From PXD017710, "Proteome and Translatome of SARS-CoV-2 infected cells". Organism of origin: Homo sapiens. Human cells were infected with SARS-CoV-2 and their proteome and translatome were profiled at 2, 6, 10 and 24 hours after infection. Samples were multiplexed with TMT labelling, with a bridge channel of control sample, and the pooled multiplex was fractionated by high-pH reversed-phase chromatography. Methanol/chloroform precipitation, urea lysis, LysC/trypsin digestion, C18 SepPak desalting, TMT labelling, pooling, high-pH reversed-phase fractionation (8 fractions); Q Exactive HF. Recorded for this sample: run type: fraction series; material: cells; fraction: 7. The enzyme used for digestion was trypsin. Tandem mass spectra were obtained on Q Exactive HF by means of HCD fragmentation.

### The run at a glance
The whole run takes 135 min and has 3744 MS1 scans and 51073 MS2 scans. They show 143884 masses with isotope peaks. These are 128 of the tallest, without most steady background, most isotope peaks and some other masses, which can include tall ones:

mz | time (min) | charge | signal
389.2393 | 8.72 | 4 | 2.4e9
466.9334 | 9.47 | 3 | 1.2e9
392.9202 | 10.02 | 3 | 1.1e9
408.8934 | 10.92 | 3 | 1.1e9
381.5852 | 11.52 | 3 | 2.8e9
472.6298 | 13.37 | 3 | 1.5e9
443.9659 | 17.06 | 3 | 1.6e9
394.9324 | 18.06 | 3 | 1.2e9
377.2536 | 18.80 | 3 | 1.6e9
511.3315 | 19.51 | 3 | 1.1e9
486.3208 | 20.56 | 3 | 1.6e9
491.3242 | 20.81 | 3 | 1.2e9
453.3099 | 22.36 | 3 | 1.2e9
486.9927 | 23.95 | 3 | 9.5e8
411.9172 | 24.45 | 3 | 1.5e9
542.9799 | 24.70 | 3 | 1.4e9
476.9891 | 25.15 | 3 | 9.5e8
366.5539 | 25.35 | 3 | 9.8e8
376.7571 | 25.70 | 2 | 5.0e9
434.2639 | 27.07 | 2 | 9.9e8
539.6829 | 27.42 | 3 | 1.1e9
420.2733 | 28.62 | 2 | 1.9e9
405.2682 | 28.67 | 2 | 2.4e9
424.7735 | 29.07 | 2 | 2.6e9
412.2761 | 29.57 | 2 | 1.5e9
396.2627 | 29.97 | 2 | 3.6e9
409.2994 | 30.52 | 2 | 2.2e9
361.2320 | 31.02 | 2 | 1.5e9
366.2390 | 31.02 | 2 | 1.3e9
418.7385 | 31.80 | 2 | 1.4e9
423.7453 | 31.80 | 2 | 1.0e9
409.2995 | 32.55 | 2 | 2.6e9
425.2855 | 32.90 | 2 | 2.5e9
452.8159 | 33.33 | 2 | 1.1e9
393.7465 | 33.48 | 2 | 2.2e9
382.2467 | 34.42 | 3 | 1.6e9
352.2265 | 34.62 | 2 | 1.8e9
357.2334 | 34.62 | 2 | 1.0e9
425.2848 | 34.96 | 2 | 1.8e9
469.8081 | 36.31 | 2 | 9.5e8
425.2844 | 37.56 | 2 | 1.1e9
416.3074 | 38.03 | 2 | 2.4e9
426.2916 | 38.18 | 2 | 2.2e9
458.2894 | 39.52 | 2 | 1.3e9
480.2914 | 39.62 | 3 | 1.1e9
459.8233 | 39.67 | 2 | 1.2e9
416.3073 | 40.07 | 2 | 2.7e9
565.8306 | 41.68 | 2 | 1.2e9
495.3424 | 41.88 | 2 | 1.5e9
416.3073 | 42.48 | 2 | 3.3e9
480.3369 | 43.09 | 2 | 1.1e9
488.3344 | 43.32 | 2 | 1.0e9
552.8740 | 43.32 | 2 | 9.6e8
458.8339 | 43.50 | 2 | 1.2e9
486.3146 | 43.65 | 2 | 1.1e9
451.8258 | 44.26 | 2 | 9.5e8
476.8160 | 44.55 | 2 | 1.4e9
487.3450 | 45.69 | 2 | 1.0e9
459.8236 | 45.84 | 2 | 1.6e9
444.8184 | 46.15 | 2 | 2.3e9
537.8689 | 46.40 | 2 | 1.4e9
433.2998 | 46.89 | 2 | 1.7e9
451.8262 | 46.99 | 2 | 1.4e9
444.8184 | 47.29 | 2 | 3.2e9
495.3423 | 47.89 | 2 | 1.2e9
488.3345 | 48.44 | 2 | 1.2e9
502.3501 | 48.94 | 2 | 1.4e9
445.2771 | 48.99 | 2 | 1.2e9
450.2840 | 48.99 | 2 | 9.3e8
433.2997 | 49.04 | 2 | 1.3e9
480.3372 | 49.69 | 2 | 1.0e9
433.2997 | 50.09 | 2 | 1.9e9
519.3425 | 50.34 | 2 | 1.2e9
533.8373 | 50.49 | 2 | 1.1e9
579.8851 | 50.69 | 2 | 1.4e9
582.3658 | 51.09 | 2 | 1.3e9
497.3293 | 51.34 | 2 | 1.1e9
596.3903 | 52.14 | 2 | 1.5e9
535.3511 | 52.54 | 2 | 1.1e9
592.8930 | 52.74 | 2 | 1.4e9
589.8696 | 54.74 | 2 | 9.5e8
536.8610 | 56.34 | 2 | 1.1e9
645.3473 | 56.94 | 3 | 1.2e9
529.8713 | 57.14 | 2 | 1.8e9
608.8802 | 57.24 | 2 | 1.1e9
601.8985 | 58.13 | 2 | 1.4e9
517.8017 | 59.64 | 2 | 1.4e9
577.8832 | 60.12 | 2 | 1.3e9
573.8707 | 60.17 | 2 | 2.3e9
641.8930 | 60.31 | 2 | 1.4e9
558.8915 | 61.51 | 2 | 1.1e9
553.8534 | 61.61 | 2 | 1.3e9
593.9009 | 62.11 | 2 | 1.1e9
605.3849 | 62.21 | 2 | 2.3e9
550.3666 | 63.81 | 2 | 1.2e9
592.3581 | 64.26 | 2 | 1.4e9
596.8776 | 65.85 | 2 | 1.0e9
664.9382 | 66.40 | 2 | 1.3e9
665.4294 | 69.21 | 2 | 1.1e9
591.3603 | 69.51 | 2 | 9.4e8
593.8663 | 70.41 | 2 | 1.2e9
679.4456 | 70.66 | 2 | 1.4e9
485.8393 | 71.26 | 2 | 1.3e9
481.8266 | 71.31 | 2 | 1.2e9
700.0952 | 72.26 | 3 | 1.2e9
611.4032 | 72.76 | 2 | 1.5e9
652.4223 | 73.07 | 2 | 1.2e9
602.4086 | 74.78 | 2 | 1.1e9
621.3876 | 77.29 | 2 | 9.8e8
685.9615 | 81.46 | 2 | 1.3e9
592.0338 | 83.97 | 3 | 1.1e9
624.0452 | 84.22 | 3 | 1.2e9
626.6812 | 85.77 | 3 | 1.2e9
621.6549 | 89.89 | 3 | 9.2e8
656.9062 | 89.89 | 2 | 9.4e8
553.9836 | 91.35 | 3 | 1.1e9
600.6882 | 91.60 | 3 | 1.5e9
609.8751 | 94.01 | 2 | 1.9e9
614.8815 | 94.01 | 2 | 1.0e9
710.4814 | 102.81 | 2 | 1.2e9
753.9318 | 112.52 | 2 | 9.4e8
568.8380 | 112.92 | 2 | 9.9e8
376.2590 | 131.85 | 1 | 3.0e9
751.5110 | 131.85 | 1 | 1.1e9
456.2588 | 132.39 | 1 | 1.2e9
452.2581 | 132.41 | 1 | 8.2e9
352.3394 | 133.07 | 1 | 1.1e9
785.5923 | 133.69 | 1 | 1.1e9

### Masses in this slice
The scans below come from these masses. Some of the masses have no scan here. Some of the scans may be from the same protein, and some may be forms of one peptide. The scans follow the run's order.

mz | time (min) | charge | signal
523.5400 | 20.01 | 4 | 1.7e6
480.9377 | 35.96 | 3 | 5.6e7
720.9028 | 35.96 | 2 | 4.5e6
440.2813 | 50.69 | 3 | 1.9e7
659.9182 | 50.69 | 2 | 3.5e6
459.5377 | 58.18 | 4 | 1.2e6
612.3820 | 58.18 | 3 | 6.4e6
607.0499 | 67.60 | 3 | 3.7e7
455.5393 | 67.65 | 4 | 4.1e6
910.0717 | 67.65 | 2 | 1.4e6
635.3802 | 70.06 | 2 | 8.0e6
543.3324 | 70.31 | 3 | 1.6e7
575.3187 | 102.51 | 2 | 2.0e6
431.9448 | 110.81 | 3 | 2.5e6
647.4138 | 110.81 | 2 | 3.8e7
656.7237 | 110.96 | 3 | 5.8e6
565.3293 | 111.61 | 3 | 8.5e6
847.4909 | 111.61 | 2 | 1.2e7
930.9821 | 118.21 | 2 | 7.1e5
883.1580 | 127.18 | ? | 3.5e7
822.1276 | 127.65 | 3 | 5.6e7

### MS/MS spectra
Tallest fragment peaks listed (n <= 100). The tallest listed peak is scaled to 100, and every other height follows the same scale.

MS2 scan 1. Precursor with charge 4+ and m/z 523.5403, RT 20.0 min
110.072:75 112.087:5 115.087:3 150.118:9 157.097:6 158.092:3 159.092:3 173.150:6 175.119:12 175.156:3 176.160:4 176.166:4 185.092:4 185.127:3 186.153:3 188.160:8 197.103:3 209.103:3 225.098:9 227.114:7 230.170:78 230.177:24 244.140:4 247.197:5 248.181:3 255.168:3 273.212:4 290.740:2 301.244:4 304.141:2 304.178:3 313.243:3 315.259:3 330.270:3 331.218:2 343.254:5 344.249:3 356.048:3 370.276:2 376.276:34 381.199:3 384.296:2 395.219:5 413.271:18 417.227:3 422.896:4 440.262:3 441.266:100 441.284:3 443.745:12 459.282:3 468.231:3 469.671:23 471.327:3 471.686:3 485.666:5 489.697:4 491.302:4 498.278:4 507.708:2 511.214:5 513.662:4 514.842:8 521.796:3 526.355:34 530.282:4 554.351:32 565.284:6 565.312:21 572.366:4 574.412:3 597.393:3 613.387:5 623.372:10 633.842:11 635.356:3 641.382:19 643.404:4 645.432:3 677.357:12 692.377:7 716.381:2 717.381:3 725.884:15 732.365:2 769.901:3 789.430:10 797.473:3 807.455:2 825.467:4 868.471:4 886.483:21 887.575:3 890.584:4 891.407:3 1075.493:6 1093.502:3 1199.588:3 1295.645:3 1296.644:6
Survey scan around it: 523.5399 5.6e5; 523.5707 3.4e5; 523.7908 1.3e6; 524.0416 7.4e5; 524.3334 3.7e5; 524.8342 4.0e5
Call: (tmt)-PNISPSHSRPPGGSDK(tmt) 0.99
Source protein: Mediator of RNA polymerase II transcription subunit 1 (MED1, Q15648)
Assignments: imm(H) (110.072); imm(R-NH3) (112.087); internal-SP-CO (157.097); internal-SP (185.092); internal-SH-CO (197.103); internal-SH (225.098); intact tag (230.170); internal-SR (244.140); y1 (376.276); internal-HSR (381.199); y6++ (395.219); a2 (413.271); y10+++ (422.896); b2 (441.266); y7++ (443.745); internal-SHSR (468.231); y2 (491.302); internal-PPGGSD (511.214); y8++ (521.796); a3 (526.355); b3 (554.351); internal-PSHSR (565.284); y9++ (565.312); a4 (613.387); b4-H2O (623.372); y10++ (633.842); y4 (635.356); b4 (641.382); y11++ (677.357); y5 (692.377); y12++ (725.884); y6 (789.430); a6 (797.473); b6-H2O (807.455); b6 (825.467); y7-H2O (868.471); y7 (886.483)

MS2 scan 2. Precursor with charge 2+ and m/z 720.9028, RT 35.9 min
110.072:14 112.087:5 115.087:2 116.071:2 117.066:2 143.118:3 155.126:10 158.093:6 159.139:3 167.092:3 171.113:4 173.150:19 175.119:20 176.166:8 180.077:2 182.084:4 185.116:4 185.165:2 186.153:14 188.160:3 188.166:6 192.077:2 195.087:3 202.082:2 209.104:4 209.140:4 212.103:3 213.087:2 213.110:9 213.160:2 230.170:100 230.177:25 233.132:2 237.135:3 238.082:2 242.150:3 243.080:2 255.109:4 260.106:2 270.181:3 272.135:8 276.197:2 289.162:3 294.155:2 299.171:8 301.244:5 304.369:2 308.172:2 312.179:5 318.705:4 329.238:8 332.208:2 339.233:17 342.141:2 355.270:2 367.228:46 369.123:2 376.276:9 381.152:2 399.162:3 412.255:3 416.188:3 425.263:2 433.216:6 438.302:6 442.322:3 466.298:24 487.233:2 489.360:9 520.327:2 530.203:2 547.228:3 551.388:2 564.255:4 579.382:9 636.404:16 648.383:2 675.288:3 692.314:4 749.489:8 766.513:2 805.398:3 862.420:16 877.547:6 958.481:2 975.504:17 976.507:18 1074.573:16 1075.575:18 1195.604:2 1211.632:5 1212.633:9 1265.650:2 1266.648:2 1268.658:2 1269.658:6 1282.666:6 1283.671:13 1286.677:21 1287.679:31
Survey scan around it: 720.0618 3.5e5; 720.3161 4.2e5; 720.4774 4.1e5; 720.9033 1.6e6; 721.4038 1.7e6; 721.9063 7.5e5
Call: (tmt)-HVIGLQMGSNR 0.99
Source protein: Transgelin (TAGLN, Q01995)
Assignments: imm(H) (110.072); imm(R-NH3) (112.087); y1-NH3 (158.093); y1 (175.119); intact tag (230.170); internal-VIG (270.181); y2-NH3 (272.135); y2 (289.162); internal-GLQ (299.171); a1 (339.233); b1 (367.228); internal-IGLQ (412.255); y4-NH3 (416.188); y4 (433.216); a2 (438.302); b2 (466.298); y5-NH3 (547.228); a3 (551.388); y5 (564.255); b3 (579.382); b4 (636.404); y6-NH3 (675.288); y6 (692.314); b5 (749.489); y7 (805.398); y8 (862.420); b6 (877.547); y9-NH3 (958.481); y9 (975.504); y9 isotope (976.507); y10 (1074.573); y10 isotope (1075.575)

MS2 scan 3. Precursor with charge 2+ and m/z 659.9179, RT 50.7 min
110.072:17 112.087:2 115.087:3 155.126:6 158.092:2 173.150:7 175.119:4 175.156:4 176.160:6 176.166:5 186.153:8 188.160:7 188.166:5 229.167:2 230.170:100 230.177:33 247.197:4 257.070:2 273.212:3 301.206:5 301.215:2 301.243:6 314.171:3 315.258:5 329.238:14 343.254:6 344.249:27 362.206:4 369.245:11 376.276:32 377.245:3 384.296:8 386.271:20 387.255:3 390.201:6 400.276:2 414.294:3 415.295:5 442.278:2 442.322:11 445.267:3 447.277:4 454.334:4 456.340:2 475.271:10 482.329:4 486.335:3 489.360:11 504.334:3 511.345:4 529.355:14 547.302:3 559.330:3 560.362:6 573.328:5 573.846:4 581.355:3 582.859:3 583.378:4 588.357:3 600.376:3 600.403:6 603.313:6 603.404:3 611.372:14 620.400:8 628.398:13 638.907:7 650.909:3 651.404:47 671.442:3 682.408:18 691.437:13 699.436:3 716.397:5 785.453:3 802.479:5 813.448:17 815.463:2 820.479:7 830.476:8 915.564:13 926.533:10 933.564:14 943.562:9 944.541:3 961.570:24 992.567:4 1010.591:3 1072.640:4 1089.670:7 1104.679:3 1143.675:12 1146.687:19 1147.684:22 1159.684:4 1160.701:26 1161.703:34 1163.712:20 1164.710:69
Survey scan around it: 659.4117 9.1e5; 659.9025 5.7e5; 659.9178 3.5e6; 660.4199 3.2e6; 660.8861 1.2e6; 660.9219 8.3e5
Call: (tmt)-RLEAMLK(tmt) 0.99
Source protein: Kinectin (KTN1, Q86UP2)
Assignments: imm(R-NH3) (112.087); intact tag (230.170); internal-LEA (314.171); y1 (376.276); b1 (386.271); b2-NH3 (482.329); y2 (489.360); a3 (600.403); b3-NH3 (611.372); y3 (620.400); b3 (628.398); parent-H2O++ (650.909); parent-NH3++ (651.404); a4 (671.442); b4-NH3 (682.408); y4 (691.437); b4 (699.436); a5 (802.479); b5-NH3 (813.448); y5 (820.479); b5 (830.476); a6 (915.564); b6-NH3 (926.533); y6 (933.564); b6 (943.562)

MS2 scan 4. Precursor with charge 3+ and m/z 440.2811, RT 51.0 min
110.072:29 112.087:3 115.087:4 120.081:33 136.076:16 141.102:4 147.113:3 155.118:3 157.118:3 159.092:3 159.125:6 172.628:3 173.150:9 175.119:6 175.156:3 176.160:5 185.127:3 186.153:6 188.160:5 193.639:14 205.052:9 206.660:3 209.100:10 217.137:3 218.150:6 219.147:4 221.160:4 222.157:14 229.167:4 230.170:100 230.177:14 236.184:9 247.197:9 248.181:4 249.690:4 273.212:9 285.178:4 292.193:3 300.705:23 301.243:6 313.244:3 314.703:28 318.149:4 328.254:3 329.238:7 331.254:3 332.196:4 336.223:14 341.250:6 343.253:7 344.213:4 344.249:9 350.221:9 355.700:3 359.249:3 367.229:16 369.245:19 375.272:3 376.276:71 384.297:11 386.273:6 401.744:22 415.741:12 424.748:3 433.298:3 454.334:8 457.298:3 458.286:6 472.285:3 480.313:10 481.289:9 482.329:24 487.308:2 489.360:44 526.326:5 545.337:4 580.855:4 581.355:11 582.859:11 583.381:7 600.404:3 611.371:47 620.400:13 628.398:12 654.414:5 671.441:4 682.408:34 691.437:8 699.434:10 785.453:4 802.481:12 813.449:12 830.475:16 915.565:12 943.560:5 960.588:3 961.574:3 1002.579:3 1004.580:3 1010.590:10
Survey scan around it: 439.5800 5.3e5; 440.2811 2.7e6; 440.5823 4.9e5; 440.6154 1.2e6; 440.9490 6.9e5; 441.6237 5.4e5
The same neutral mass as scan 3, at another charge and at about the same time. Recurring here: scan 3's b3, b4, b5, b6, y1, y2, y3 and y4.
Call: (tmt)-RLEAMLK(tmt) 0.99
Source protein: Kinectin (KTN1, Q86UP2)
Assignments: imm(R-NH3) (112.087); b1++ (193.639); intact tag (230.170); b3++ (314.703); b4++ (350.221); y1-NH3 (359.249); y1 (376.276); b1 (386.273); b5++ (415.741); b6++ (472.285); b2-NH3 (482.329); y2 (489.360); a3 (600.404); b3-NH3 (611.371); y3 (620.400); b3 (628.398); a4 (671.441); b4-NH3 (682.408); y4 (691.437); b4 (699.434); a5 (802.481); b5-NH3 (813.449); b5 (830.475); a6 (915.565); b6 (943.560)

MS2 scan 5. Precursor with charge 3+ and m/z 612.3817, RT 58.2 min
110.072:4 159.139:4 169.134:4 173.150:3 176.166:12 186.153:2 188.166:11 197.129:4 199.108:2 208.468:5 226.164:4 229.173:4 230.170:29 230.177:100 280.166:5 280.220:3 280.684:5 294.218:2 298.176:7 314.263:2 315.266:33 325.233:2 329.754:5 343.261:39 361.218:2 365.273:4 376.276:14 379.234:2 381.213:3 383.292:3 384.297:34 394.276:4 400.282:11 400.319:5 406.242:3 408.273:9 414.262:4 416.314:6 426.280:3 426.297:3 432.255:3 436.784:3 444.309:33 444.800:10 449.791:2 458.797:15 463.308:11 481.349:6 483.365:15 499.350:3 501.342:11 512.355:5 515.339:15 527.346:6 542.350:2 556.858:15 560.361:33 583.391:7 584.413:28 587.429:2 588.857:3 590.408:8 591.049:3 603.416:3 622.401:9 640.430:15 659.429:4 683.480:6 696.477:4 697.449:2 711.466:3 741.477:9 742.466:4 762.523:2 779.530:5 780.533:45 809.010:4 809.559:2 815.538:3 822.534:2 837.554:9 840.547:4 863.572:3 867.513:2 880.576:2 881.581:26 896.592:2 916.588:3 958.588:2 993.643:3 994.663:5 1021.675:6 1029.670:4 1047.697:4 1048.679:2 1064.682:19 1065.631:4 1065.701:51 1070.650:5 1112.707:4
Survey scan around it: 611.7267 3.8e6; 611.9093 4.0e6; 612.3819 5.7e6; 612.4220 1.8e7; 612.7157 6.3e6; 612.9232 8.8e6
Call: (tmt)-K(tmt)VETLM(ox)VPSK(tmt) 0.90
Source protein: Kinectin (KTN1, Q86UP2)
Assignments: intact tag (230.170); y3++ (280.684); b1++ (294.218); y1 (376.276); b3++ (408.273); b4-H2O++ (449.791); b4++ (458.797); y2 (463.308); b5++ (515.339); y3-H2O (542.350); y3 (560.361); b1 (587.429); b6++ (588.857); parent-CH4SO+++ (591.049); y4 (659.429); y5-CH4SO (742.466); b3 (815.538); b4 (916.588); b5 (1029.670); b6-CH4SO (1112.707)

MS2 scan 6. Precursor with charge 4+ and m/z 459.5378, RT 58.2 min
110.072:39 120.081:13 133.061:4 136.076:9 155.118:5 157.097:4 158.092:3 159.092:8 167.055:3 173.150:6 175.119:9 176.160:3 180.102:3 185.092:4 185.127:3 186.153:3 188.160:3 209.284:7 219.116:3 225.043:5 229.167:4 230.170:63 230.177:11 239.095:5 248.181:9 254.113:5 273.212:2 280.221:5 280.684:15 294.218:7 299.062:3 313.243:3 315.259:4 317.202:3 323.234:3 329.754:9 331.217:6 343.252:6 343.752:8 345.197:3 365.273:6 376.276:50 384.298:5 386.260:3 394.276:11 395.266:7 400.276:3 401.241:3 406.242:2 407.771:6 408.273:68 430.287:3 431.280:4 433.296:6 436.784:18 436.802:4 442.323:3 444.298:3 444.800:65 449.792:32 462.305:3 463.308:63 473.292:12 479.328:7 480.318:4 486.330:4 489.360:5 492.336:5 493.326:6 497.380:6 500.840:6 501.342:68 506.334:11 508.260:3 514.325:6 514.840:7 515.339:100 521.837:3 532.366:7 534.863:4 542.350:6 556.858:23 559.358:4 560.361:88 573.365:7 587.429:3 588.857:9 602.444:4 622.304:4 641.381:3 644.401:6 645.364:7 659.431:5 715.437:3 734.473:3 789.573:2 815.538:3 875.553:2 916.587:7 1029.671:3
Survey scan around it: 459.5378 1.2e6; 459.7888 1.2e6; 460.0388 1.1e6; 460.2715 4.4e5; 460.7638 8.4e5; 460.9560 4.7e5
The same neutral mass as scan 5, in a different charge state and at about the same time. Shared peaks include that scan's b5, b5++, b6++, y1, y2, y3, y3++ and y4.
Call: (tmt)-K(tmt)VETLM(ox)VPSK(tmt) 0.99
Source protein: Kinectin (KTN1, Q86UP2)
Assignments: internal-PS-CO (157.097); internal-PS (185.092); intact tag (230.170); y3++ (280.684); b1++ (294.218); b2++ (343.752); y1 (376.276); b3++ (408.273); b4-H2O++ (449.792); y2 (463.308); b5-H2O++ (506.334); b5++ (515.339); y3-H2O (542.350); y3 (560.361); b1 (587.429); b6++ (588.857); y4 (659.431); b3 (815.538); b4 (916.587); b5 (1029.671)

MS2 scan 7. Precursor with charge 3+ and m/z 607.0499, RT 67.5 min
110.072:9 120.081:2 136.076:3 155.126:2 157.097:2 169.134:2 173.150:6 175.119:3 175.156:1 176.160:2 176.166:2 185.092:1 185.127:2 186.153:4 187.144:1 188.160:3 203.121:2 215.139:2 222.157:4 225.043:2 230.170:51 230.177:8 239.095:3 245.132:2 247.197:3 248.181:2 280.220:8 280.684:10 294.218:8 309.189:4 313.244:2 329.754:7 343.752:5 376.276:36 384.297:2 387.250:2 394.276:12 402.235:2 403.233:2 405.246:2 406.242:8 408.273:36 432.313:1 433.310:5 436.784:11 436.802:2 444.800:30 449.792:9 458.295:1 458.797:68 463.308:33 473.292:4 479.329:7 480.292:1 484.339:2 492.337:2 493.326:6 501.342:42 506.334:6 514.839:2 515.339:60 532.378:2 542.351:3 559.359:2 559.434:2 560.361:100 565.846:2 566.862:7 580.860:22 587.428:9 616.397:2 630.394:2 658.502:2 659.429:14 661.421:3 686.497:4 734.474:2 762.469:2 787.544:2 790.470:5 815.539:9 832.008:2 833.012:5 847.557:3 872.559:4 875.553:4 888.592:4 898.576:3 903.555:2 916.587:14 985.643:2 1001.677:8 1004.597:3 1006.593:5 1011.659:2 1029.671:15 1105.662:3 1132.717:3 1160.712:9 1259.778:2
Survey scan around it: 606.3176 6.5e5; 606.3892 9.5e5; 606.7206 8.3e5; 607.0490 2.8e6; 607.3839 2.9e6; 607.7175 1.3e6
Compared with scan 6, this peptide measures about 15.99 Da lighter. Shared peaks include scan 6's b4, b5, b5++, y1, y2, y3, y3++ and y4. Shifted by that mass, divided by the ion's charge: that scan's b6++ to 580.860.
Call: (tmt)-K(tmt)VETLMVPSK(tmt) 0.99
Source protein: Kinectin (KTN1, Q86UP2)
Assignments: internal-PS-CO (157.097); internal-PS (185.092); internal-TL-CO (187.144); internal-TL (215.139); intact tag (230.170); internal-LM (245.132); y3++ (280.684); b1++ (294.218); b2++ (343.752); y1 (376.276); b3++ (408.273); b4-H2O++ (449.792); b4++ (458.797); y2 (463.308); b5-H2O++ (506.334); b5++ (515.339); y3-H2O (542.351); a1 (559.434); y3 (560.361); b6++ (580.860); b1 (587.428); b7++ (630.394); a2 (658.502); y4 (659.429); b2 (686.497); a3 (787.544); y5 (790.470); b3 (815.539); a4 (888.592); b4-H2O (898.576); y6 (903.555); b4 (916.587); a5 (1001.677); y7 (1004.597); b5-H2O (1011.659); b5 (1029.671); a6 (1132.717); b6 (1160.712); b7 (1259.778)

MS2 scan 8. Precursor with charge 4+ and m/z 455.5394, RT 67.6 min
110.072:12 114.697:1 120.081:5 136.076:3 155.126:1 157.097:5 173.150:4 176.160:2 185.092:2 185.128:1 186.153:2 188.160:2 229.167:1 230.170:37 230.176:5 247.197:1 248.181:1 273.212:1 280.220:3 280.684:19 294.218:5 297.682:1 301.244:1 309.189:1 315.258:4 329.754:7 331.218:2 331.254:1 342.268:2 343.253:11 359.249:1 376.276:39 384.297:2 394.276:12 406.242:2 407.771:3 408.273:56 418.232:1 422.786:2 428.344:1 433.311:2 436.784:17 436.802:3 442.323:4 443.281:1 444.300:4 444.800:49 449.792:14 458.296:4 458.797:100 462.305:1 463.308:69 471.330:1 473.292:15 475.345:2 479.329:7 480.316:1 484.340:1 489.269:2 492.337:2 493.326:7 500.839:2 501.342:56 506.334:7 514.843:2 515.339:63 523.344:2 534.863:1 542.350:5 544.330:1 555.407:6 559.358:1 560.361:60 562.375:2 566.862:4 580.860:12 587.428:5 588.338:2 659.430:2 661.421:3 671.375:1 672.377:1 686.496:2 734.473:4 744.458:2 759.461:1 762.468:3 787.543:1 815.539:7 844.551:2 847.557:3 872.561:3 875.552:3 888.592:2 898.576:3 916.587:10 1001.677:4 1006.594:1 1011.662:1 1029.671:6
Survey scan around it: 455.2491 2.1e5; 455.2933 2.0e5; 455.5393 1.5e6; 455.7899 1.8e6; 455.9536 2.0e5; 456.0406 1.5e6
Same neutral mass as scan 7, in a different charge state and at about the same time. Recurring here: scan 7's b5, b5++, b6++, y1, y2, y3, y3++ and y4.
Call: (tmt)-K(tmt)VETLMVPSK(tmt) 0.99
Source protein: Kinectin (KTN1, Q86UP2)
Assignments: internal-PS-CO (157.097); internal-PS (185.092); intact tag (230.170); y3++ (280.684); b1++ (294.218); y1-NH3 (359.249); y1 (376.276); b3++ (408.273); b4-H2O++ (449.792); b4++ (458.797); y2 (463.308); b5-H2O++ (506.334); b5++ (515.339); y3-H2O (542.350); y3 (560.361); b6++ (580.860); b1 (587.428); y4 (659.430); b2 (686.496); a3 (787.543); b3 (815.539); a4 (888.592); b4-H2O (898.576); b4 (916.587); a5 (1001.677); b5-H2O (1011.662); b5 (1029.671)

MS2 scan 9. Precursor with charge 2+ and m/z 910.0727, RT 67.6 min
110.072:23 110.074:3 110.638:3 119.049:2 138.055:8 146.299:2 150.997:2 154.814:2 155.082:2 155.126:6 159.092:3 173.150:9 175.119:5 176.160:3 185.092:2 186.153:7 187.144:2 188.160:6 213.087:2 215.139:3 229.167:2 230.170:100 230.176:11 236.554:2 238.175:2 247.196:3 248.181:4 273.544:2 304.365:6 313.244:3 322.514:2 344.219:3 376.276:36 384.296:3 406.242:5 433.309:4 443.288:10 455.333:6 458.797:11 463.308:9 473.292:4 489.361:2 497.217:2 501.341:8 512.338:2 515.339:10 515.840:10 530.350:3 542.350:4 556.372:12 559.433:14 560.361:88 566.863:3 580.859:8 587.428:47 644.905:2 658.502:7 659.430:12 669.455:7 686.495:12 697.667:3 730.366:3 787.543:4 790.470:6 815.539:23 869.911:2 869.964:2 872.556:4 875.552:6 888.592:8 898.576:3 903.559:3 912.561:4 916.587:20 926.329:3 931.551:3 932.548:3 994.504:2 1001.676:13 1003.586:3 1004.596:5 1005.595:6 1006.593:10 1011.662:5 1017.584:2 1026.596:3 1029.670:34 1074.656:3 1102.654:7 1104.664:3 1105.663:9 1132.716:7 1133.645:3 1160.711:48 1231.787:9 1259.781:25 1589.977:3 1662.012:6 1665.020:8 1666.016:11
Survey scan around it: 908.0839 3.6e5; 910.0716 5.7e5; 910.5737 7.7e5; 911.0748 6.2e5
Same neutral mass as scan 8, at another charge and at about the same time. The peaks in common include scan 8's b4, b5, b5++, b6++, y1, y2, y3 and y4.
Call: (tmt)-K(tmt)VETLMVPSK(tmt) 0.99
Source protein: Kinectin (KTN1, Q86UP2)
Assignments: internal-PS (185.092); internal-TL-CO (187.144); internal-TL (215.139); intact tag (230.170); y1 (376.276); y2 (463.308); b5++ (515.339); b5++ isotope (515.840); y3-H2O (542.350); a1 (559.433); y3 (560.361); b6++ (580.859); b1 (587.428); a2 (658.502); y4 (659.430); b2 (686.495); a3 (787.543); y5 (790.470); b3 (815.539); a4 (888.592); b4-H2O (898.576); y6 (903.559); b4 (916.587); a5 (1001.676); y7 (1004.596); y7 isotope (1005.595); b5-H2O (1011.662); b5 (1029.670); a6 (1132.716); y8 (1133.645); b6 (1160.711); a7 (1231.787); b7 (1259.781)

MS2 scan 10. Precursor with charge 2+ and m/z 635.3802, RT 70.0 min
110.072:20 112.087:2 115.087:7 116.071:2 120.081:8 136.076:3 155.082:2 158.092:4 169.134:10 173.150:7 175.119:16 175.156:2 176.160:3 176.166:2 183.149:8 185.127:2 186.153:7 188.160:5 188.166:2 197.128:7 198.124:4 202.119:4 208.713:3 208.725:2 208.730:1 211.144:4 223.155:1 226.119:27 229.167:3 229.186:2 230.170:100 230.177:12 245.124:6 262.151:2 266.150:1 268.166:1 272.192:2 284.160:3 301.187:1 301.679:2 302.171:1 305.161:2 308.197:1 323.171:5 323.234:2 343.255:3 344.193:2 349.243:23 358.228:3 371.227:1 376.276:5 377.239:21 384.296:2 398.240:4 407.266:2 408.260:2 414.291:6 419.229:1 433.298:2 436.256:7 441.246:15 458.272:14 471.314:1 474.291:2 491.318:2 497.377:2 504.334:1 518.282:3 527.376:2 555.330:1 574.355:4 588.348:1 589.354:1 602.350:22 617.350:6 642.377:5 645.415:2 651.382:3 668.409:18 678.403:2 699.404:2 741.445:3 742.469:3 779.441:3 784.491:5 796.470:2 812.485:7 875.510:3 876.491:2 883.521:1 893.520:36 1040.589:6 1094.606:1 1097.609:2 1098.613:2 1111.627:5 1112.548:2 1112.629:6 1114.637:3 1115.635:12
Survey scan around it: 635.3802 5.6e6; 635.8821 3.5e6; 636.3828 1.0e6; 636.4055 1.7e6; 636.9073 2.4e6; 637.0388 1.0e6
Call: (tmt)-FPQPIPVSR 0.99
Source protein: Mediator of RNA polymerase II transcription subunit 1 (MED1, Q15648)
Assignments: imm(R-NH3) (112.087); imm(F) (120.081); y1-NH3 (158.092); y1 (175.119); intact tag (230.170); y2-NH3 (245.124); y2 (262.151); internal-PVS-H2O (266.150); internal-PVS (284.160); internal-PIP (308.197); internal-PQP (323.171); y3-NH3 (344.193); a1 (349.243); b1 (377.239); internal-PIPV (407.266); internal-PQPI (436.256); y4-NH3 (441.246); y4 (458.272); b2 (474.291); a3 (574.355); b3 (602.350); y6-NH3 (651.382); y6 (668.409); b4 (699.404); y7-NH3 (779.441); a5 (784.491); y7 (796.470); b5 (812.485); y8-H2O (875.510); y8-NH3 (876.491); y8 (893.520)

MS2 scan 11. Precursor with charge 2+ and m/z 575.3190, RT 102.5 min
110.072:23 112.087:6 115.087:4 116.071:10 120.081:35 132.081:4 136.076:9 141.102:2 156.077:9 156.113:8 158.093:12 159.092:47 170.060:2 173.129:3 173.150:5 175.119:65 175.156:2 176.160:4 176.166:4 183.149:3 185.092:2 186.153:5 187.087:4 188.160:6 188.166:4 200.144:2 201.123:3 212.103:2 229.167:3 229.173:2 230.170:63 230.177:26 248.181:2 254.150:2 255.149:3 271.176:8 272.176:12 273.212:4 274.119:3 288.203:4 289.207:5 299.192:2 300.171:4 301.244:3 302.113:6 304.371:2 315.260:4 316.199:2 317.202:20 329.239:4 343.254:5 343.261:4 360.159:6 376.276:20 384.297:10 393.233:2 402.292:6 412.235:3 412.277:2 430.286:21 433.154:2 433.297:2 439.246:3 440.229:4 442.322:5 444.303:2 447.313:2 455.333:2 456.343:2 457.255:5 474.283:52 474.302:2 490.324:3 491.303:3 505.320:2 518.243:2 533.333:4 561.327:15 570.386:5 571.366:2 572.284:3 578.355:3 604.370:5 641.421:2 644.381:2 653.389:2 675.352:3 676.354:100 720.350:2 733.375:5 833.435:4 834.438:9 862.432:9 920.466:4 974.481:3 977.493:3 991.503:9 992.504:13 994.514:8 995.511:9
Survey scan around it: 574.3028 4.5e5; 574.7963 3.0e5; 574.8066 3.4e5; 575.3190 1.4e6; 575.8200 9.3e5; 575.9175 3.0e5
Call: (tmt)-SLMDWIR 0.99
Source protein: Cytochrome b5 reductase 4 (CYB5R4, Q7L1T6)
Assignments: imm(R-NH3) (112.087); y1-NH3 (158.093); imm(W) (159.092); y1 (175.119); intact tag (230.170); y2-NH3 (271.176); internal-WI-CO (272.176); internal-DW-CO (274.119); y2 (288.203); a1 (289.207); internal-WI (300.171); internal-DW (302.113); b1 (317.202); internal-LMD (360.159); a2 (402.292); b2-H2O (412.277); b2 (430.286); internal-MDW (433.154); y3-NH3 (457.255); y3 (474.283); a3 (533.333); b3 (561.327); y4-NH3 (572.284); b4 (676.354); y5 (720.350); y6 (833.435); a5 (834.438); b5 (862.432)

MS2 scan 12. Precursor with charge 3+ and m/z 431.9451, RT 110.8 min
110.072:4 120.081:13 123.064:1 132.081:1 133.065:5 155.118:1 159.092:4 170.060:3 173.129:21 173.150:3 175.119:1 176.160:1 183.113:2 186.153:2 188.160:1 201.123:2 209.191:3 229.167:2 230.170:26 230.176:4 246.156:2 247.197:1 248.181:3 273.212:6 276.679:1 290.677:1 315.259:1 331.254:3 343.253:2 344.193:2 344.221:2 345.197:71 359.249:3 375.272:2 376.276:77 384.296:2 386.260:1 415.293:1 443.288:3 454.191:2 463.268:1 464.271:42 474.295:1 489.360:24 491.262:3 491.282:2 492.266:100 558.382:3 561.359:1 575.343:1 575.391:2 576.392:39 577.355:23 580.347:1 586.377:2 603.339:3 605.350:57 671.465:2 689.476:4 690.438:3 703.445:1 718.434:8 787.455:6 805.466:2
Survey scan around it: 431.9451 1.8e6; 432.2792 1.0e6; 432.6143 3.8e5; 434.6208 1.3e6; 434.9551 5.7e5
Call: (tmt)-DFLLSLK(tmt) 0.99
Source protein: Kinectin (KTN1, Q86UP2)
Assignments: imm(F) (120.081); internal-LS-CO (173.129); internal-LS-H2O (183.113); internal-LS (201.123); intact tag (230.170); b1 (345.197); y1-NH3 (359.249); y1 (376.276); a2 (464.271); y2 (489.360); b2 (492.266); y3-H2O (558.382); y3 (576.392); a3 (577.355); b3 (605.350); y4-H2O (671.465); y4 (689.476); a4 (690.438); b4 (718.434); b5-H2O (787.455); b5 (805.466)

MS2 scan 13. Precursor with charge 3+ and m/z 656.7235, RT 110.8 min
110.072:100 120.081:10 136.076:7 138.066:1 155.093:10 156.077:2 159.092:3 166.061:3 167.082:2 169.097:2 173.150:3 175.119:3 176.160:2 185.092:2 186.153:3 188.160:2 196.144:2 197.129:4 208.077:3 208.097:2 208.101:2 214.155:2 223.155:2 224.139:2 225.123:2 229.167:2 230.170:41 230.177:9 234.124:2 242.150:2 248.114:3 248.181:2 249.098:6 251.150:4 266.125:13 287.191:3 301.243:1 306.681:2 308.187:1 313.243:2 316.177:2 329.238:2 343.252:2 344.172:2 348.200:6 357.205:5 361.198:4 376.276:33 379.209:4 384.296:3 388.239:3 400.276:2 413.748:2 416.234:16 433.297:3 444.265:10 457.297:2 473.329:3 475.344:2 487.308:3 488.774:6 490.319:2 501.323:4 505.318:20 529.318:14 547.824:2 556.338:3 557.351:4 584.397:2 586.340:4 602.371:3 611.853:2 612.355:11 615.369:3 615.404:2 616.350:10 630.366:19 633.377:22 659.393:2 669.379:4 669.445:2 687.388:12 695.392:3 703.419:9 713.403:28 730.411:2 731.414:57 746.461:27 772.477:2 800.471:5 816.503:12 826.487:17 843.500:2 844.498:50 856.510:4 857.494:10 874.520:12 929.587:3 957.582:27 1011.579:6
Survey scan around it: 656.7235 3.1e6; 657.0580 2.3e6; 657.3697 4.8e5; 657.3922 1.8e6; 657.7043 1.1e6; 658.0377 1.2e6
Call: (tmt)-GELTTLIHQLQEK(tmt) 0.99
Source protein: Kinectin (KTN1, Q86UP2)
Assignments: imm(H) (110.072); internal-QL-CO (214.155); internal-IH-CO (223.155); intact tag (230.170); internal-QL (242.150); internal-IH (251.150); internal-HQ (266.125); b1 (287.191); y3-H2O++ (308.187); y1 (376.276); internal-IHQ (379.209); a2 (388.239); b2 (416.234); y2-H2O (487.308); a3 (501.323); y2 (505.318); b3 (529.318); b8++ (547.824); a4 (602.371); b9++ (611.853); b4-H2O (612.355); y3-H2O (615.369); y3-NH3 (616.350); b4 (630.366); y3 (633.377); b10-H2O++ (659.393); a5 (703.419); b5-H2O (713.403); b5 (731.414); y4 (746.461); a6 (816.503); b6-H2O (826.487); b6 (844.498); y5-H2O (856.510); y5-NH3 (857.494); y5 (874.520); a7 (929.587); b7 (957.582); y6 (1011.579)

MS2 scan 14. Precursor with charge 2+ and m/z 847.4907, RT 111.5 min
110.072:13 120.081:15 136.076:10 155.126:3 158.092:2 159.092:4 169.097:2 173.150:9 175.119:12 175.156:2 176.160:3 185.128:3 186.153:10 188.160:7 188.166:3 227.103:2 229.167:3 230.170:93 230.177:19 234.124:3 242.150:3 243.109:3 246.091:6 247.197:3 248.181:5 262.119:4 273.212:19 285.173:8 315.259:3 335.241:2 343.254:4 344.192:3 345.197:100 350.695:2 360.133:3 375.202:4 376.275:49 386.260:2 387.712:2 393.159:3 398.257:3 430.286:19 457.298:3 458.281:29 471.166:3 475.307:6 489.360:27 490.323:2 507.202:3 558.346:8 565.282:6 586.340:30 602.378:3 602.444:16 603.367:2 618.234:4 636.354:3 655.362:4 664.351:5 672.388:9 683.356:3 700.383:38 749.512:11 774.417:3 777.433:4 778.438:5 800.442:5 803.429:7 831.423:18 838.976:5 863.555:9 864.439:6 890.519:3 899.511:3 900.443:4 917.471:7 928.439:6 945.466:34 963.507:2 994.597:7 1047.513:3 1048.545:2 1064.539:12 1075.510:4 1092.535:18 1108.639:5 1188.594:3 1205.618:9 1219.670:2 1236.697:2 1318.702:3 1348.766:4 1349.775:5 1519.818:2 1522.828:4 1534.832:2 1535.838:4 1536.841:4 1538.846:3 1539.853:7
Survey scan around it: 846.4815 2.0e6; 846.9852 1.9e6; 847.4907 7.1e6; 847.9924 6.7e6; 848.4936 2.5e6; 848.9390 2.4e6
Call: (tmt)-DIQNMNFLLK(tmt) 0.99
Source protein: Kinectin (KTN1, Q86UP2)
Assignments: imm(F) (120.081); intact tag (230.170); internal-NF-CO (234.124); internal-IQ (242.150); internal-QN (243.109); internal-NM (246.091); internal-NF (262.119); b1 (345.197); internal-NMN (360.133); internal-NFL (375.202); y1 (376.275); internal-MNF (393.159); a2 (430.286); b2 (458.281); y2 (489.360); internal-NMNF (507.202); a3 (558.346); b3 (586.340); y3 (602.444); a4 (672.388); b4-NH3 (683.356); b4 (700.383); y4 (749.512); a5 (803.429); b5 (831.423); parent-NH3++ (838.976); y5 (863.555); a6 (917.471); b6-NH3 (928.439); b6 (945.466); y6 (994.597); a7 (1064.539); b7-NH3 (1075.510); b7 (1092.535); y7 (1108.639); b8-NH3 (1188.594); b8 (1205.618); y8-NH3 (1219.670); y8 (1236.697); b9 (1318.702); y9 (1349.775)

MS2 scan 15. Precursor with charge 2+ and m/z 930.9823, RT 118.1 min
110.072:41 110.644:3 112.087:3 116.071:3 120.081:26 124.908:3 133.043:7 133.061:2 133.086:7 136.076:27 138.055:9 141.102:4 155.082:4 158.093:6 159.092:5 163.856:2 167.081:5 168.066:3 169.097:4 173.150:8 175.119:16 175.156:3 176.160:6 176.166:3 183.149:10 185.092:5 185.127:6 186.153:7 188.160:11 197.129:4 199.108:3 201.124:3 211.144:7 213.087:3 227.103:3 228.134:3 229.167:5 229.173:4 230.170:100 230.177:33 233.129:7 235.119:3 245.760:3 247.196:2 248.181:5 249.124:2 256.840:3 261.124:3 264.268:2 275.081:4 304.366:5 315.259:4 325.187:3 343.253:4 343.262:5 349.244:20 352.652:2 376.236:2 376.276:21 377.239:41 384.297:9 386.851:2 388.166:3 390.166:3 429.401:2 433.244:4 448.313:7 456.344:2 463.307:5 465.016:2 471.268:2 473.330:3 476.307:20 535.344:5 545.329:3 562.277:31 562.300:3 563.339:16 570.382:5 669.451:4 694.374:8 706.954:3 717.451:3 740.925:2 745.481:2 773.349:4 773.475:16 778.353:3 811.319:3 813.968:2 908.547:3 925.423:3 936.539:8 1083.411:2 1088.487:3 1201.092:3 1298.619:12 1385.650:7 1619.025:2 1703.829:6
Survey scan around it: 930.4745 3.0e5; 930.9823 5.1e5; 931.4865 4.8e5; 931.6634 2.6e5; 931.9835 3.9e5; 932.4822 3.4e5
Call: (tmt)-FVSPLYFTDC(cam)NLR 0.99
Source protein: Alpha-mannosidase 2C1 (MAN2C1, Q9NTJ4)
Assignments: imm(R-NH3) (112.087); imm(F) (120.081); imm(C(cam)) (133.043); imm(Y) (136.076); y1-NH3 (158.093); y1 (175.119); intact tag (230.170); a1 (349.244); b1 (377.239); internal-C(cam)NL (388.166); a2 (448.313); b2 (476.307); a3 (535.344); b3-H2O (545.329); y4 (562.277); b3 (563.339); a5 (745.481); b5 (773.475); y6 (778.353); a6 (908.547); y7 (925.423); b6 (936.539); y8 (1088.487); y10 (1298.619); y11 (1385.650)

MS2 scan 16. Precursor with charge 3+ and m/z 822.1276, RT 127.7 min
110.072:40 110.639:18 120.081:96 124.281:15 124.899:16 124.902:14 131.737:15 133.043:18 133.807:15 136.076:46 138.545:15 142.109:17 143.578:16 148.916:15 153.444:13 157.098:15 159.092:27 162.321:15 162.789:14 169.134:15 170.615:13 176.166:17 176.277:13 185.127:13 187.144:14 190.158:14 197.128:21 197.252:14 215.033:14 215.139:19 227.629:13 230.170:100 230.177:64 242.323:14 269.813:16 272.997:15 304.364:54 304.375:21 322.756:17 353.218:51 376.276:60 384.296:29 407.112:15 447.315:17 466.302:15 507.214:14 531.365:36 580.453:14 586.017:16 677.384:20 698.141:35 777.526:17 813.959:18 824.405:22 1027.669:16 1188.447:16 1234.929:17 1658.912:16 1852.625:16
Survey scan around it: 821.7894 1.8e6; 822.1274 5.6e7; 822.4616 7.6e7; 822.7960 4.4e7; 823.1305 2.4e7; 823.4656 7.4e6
Call: not identified

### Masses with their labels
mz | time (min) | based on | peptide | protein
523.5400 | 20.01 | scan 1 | (tmt)-PNISPSHSRPPGGSDK(tmt) | MED1
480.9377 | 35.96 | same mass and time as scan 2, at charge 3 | (tmt)-HVIGLQMGSNR | TAGLN
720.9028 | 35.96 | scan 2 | (tmt)-HVIGLQMGSNR | TAGLN
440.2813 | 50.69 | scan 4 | (tmt)-RLEAMLK(tmt) | KTN1
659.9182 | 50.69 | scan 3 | (tmt)-RLEAMLK(tmt) | KTN1
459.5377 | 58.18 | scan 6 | (tmt)-K(tmt)VETLM(ox)VPSK(tmt) | KTN1
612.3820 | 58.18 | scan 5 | (tmt)-K(tmt)VETLM(ox)VPSK(tmt) | KTN1
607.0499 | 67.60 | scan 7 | (tmt)-K(tmt)VETLMVPSK(tmt) | KTN1
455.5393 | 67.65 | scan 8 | (tmt)-K(tmt)VETLMVPSK(tmt) | KTN1
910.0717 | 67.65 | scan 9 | (tmt)-K(tmt)VETLMVPSK(tmt) | KTN1
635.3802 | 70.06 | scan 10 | (tmt)-FPQPIPVSR | MED1
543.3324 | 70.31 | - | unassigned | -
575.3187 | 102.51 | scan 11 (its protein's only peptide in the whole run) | (tmt)-SLMDWIR | CYB5R4 (rests on one peptide)
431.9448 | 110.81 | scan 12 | (tmt)-DFLLSLK(tmt) | KTN1
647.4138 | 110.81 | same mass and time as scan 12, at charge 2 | (tmt)-DFLLSLK(tmt) | KTN1
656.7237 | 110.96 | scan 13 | (tmt)-GELTTLIHQLQEK(tmt) | KTN1
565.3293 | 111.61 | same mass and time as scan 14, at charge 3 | (tmt)-DIQNMNFLLK(tmt) | KTN1
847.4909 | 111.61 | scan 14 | (tmt)-DIQNMNFLLK(tmt) | KTN1
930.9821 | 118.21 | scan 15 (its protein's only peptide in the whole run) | (tmt)-FVSPLYFTDC(cam)NLR | MAN2C1 (rests on one peptide)
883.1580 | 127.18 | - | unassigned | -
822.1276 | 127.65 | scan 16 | unassigned | -

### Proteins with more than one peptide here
- Scans 1 and 10: 2 peptides of Mediator of RNA polymerase II transcription subunit 1 (MED1, Q15648). These scans cover residues 307-315 and 1189-1204 of its 1581 residues.
- Scans 3, 4, 5, 6, 7, 8, 9, 12, 13 and 14: 5 peptides of Kinectin (KTN1, Q86UP2). These scans cover residues 180-189, 286-292, 325-337, 639-648 and 944-950 of its 1357 residues.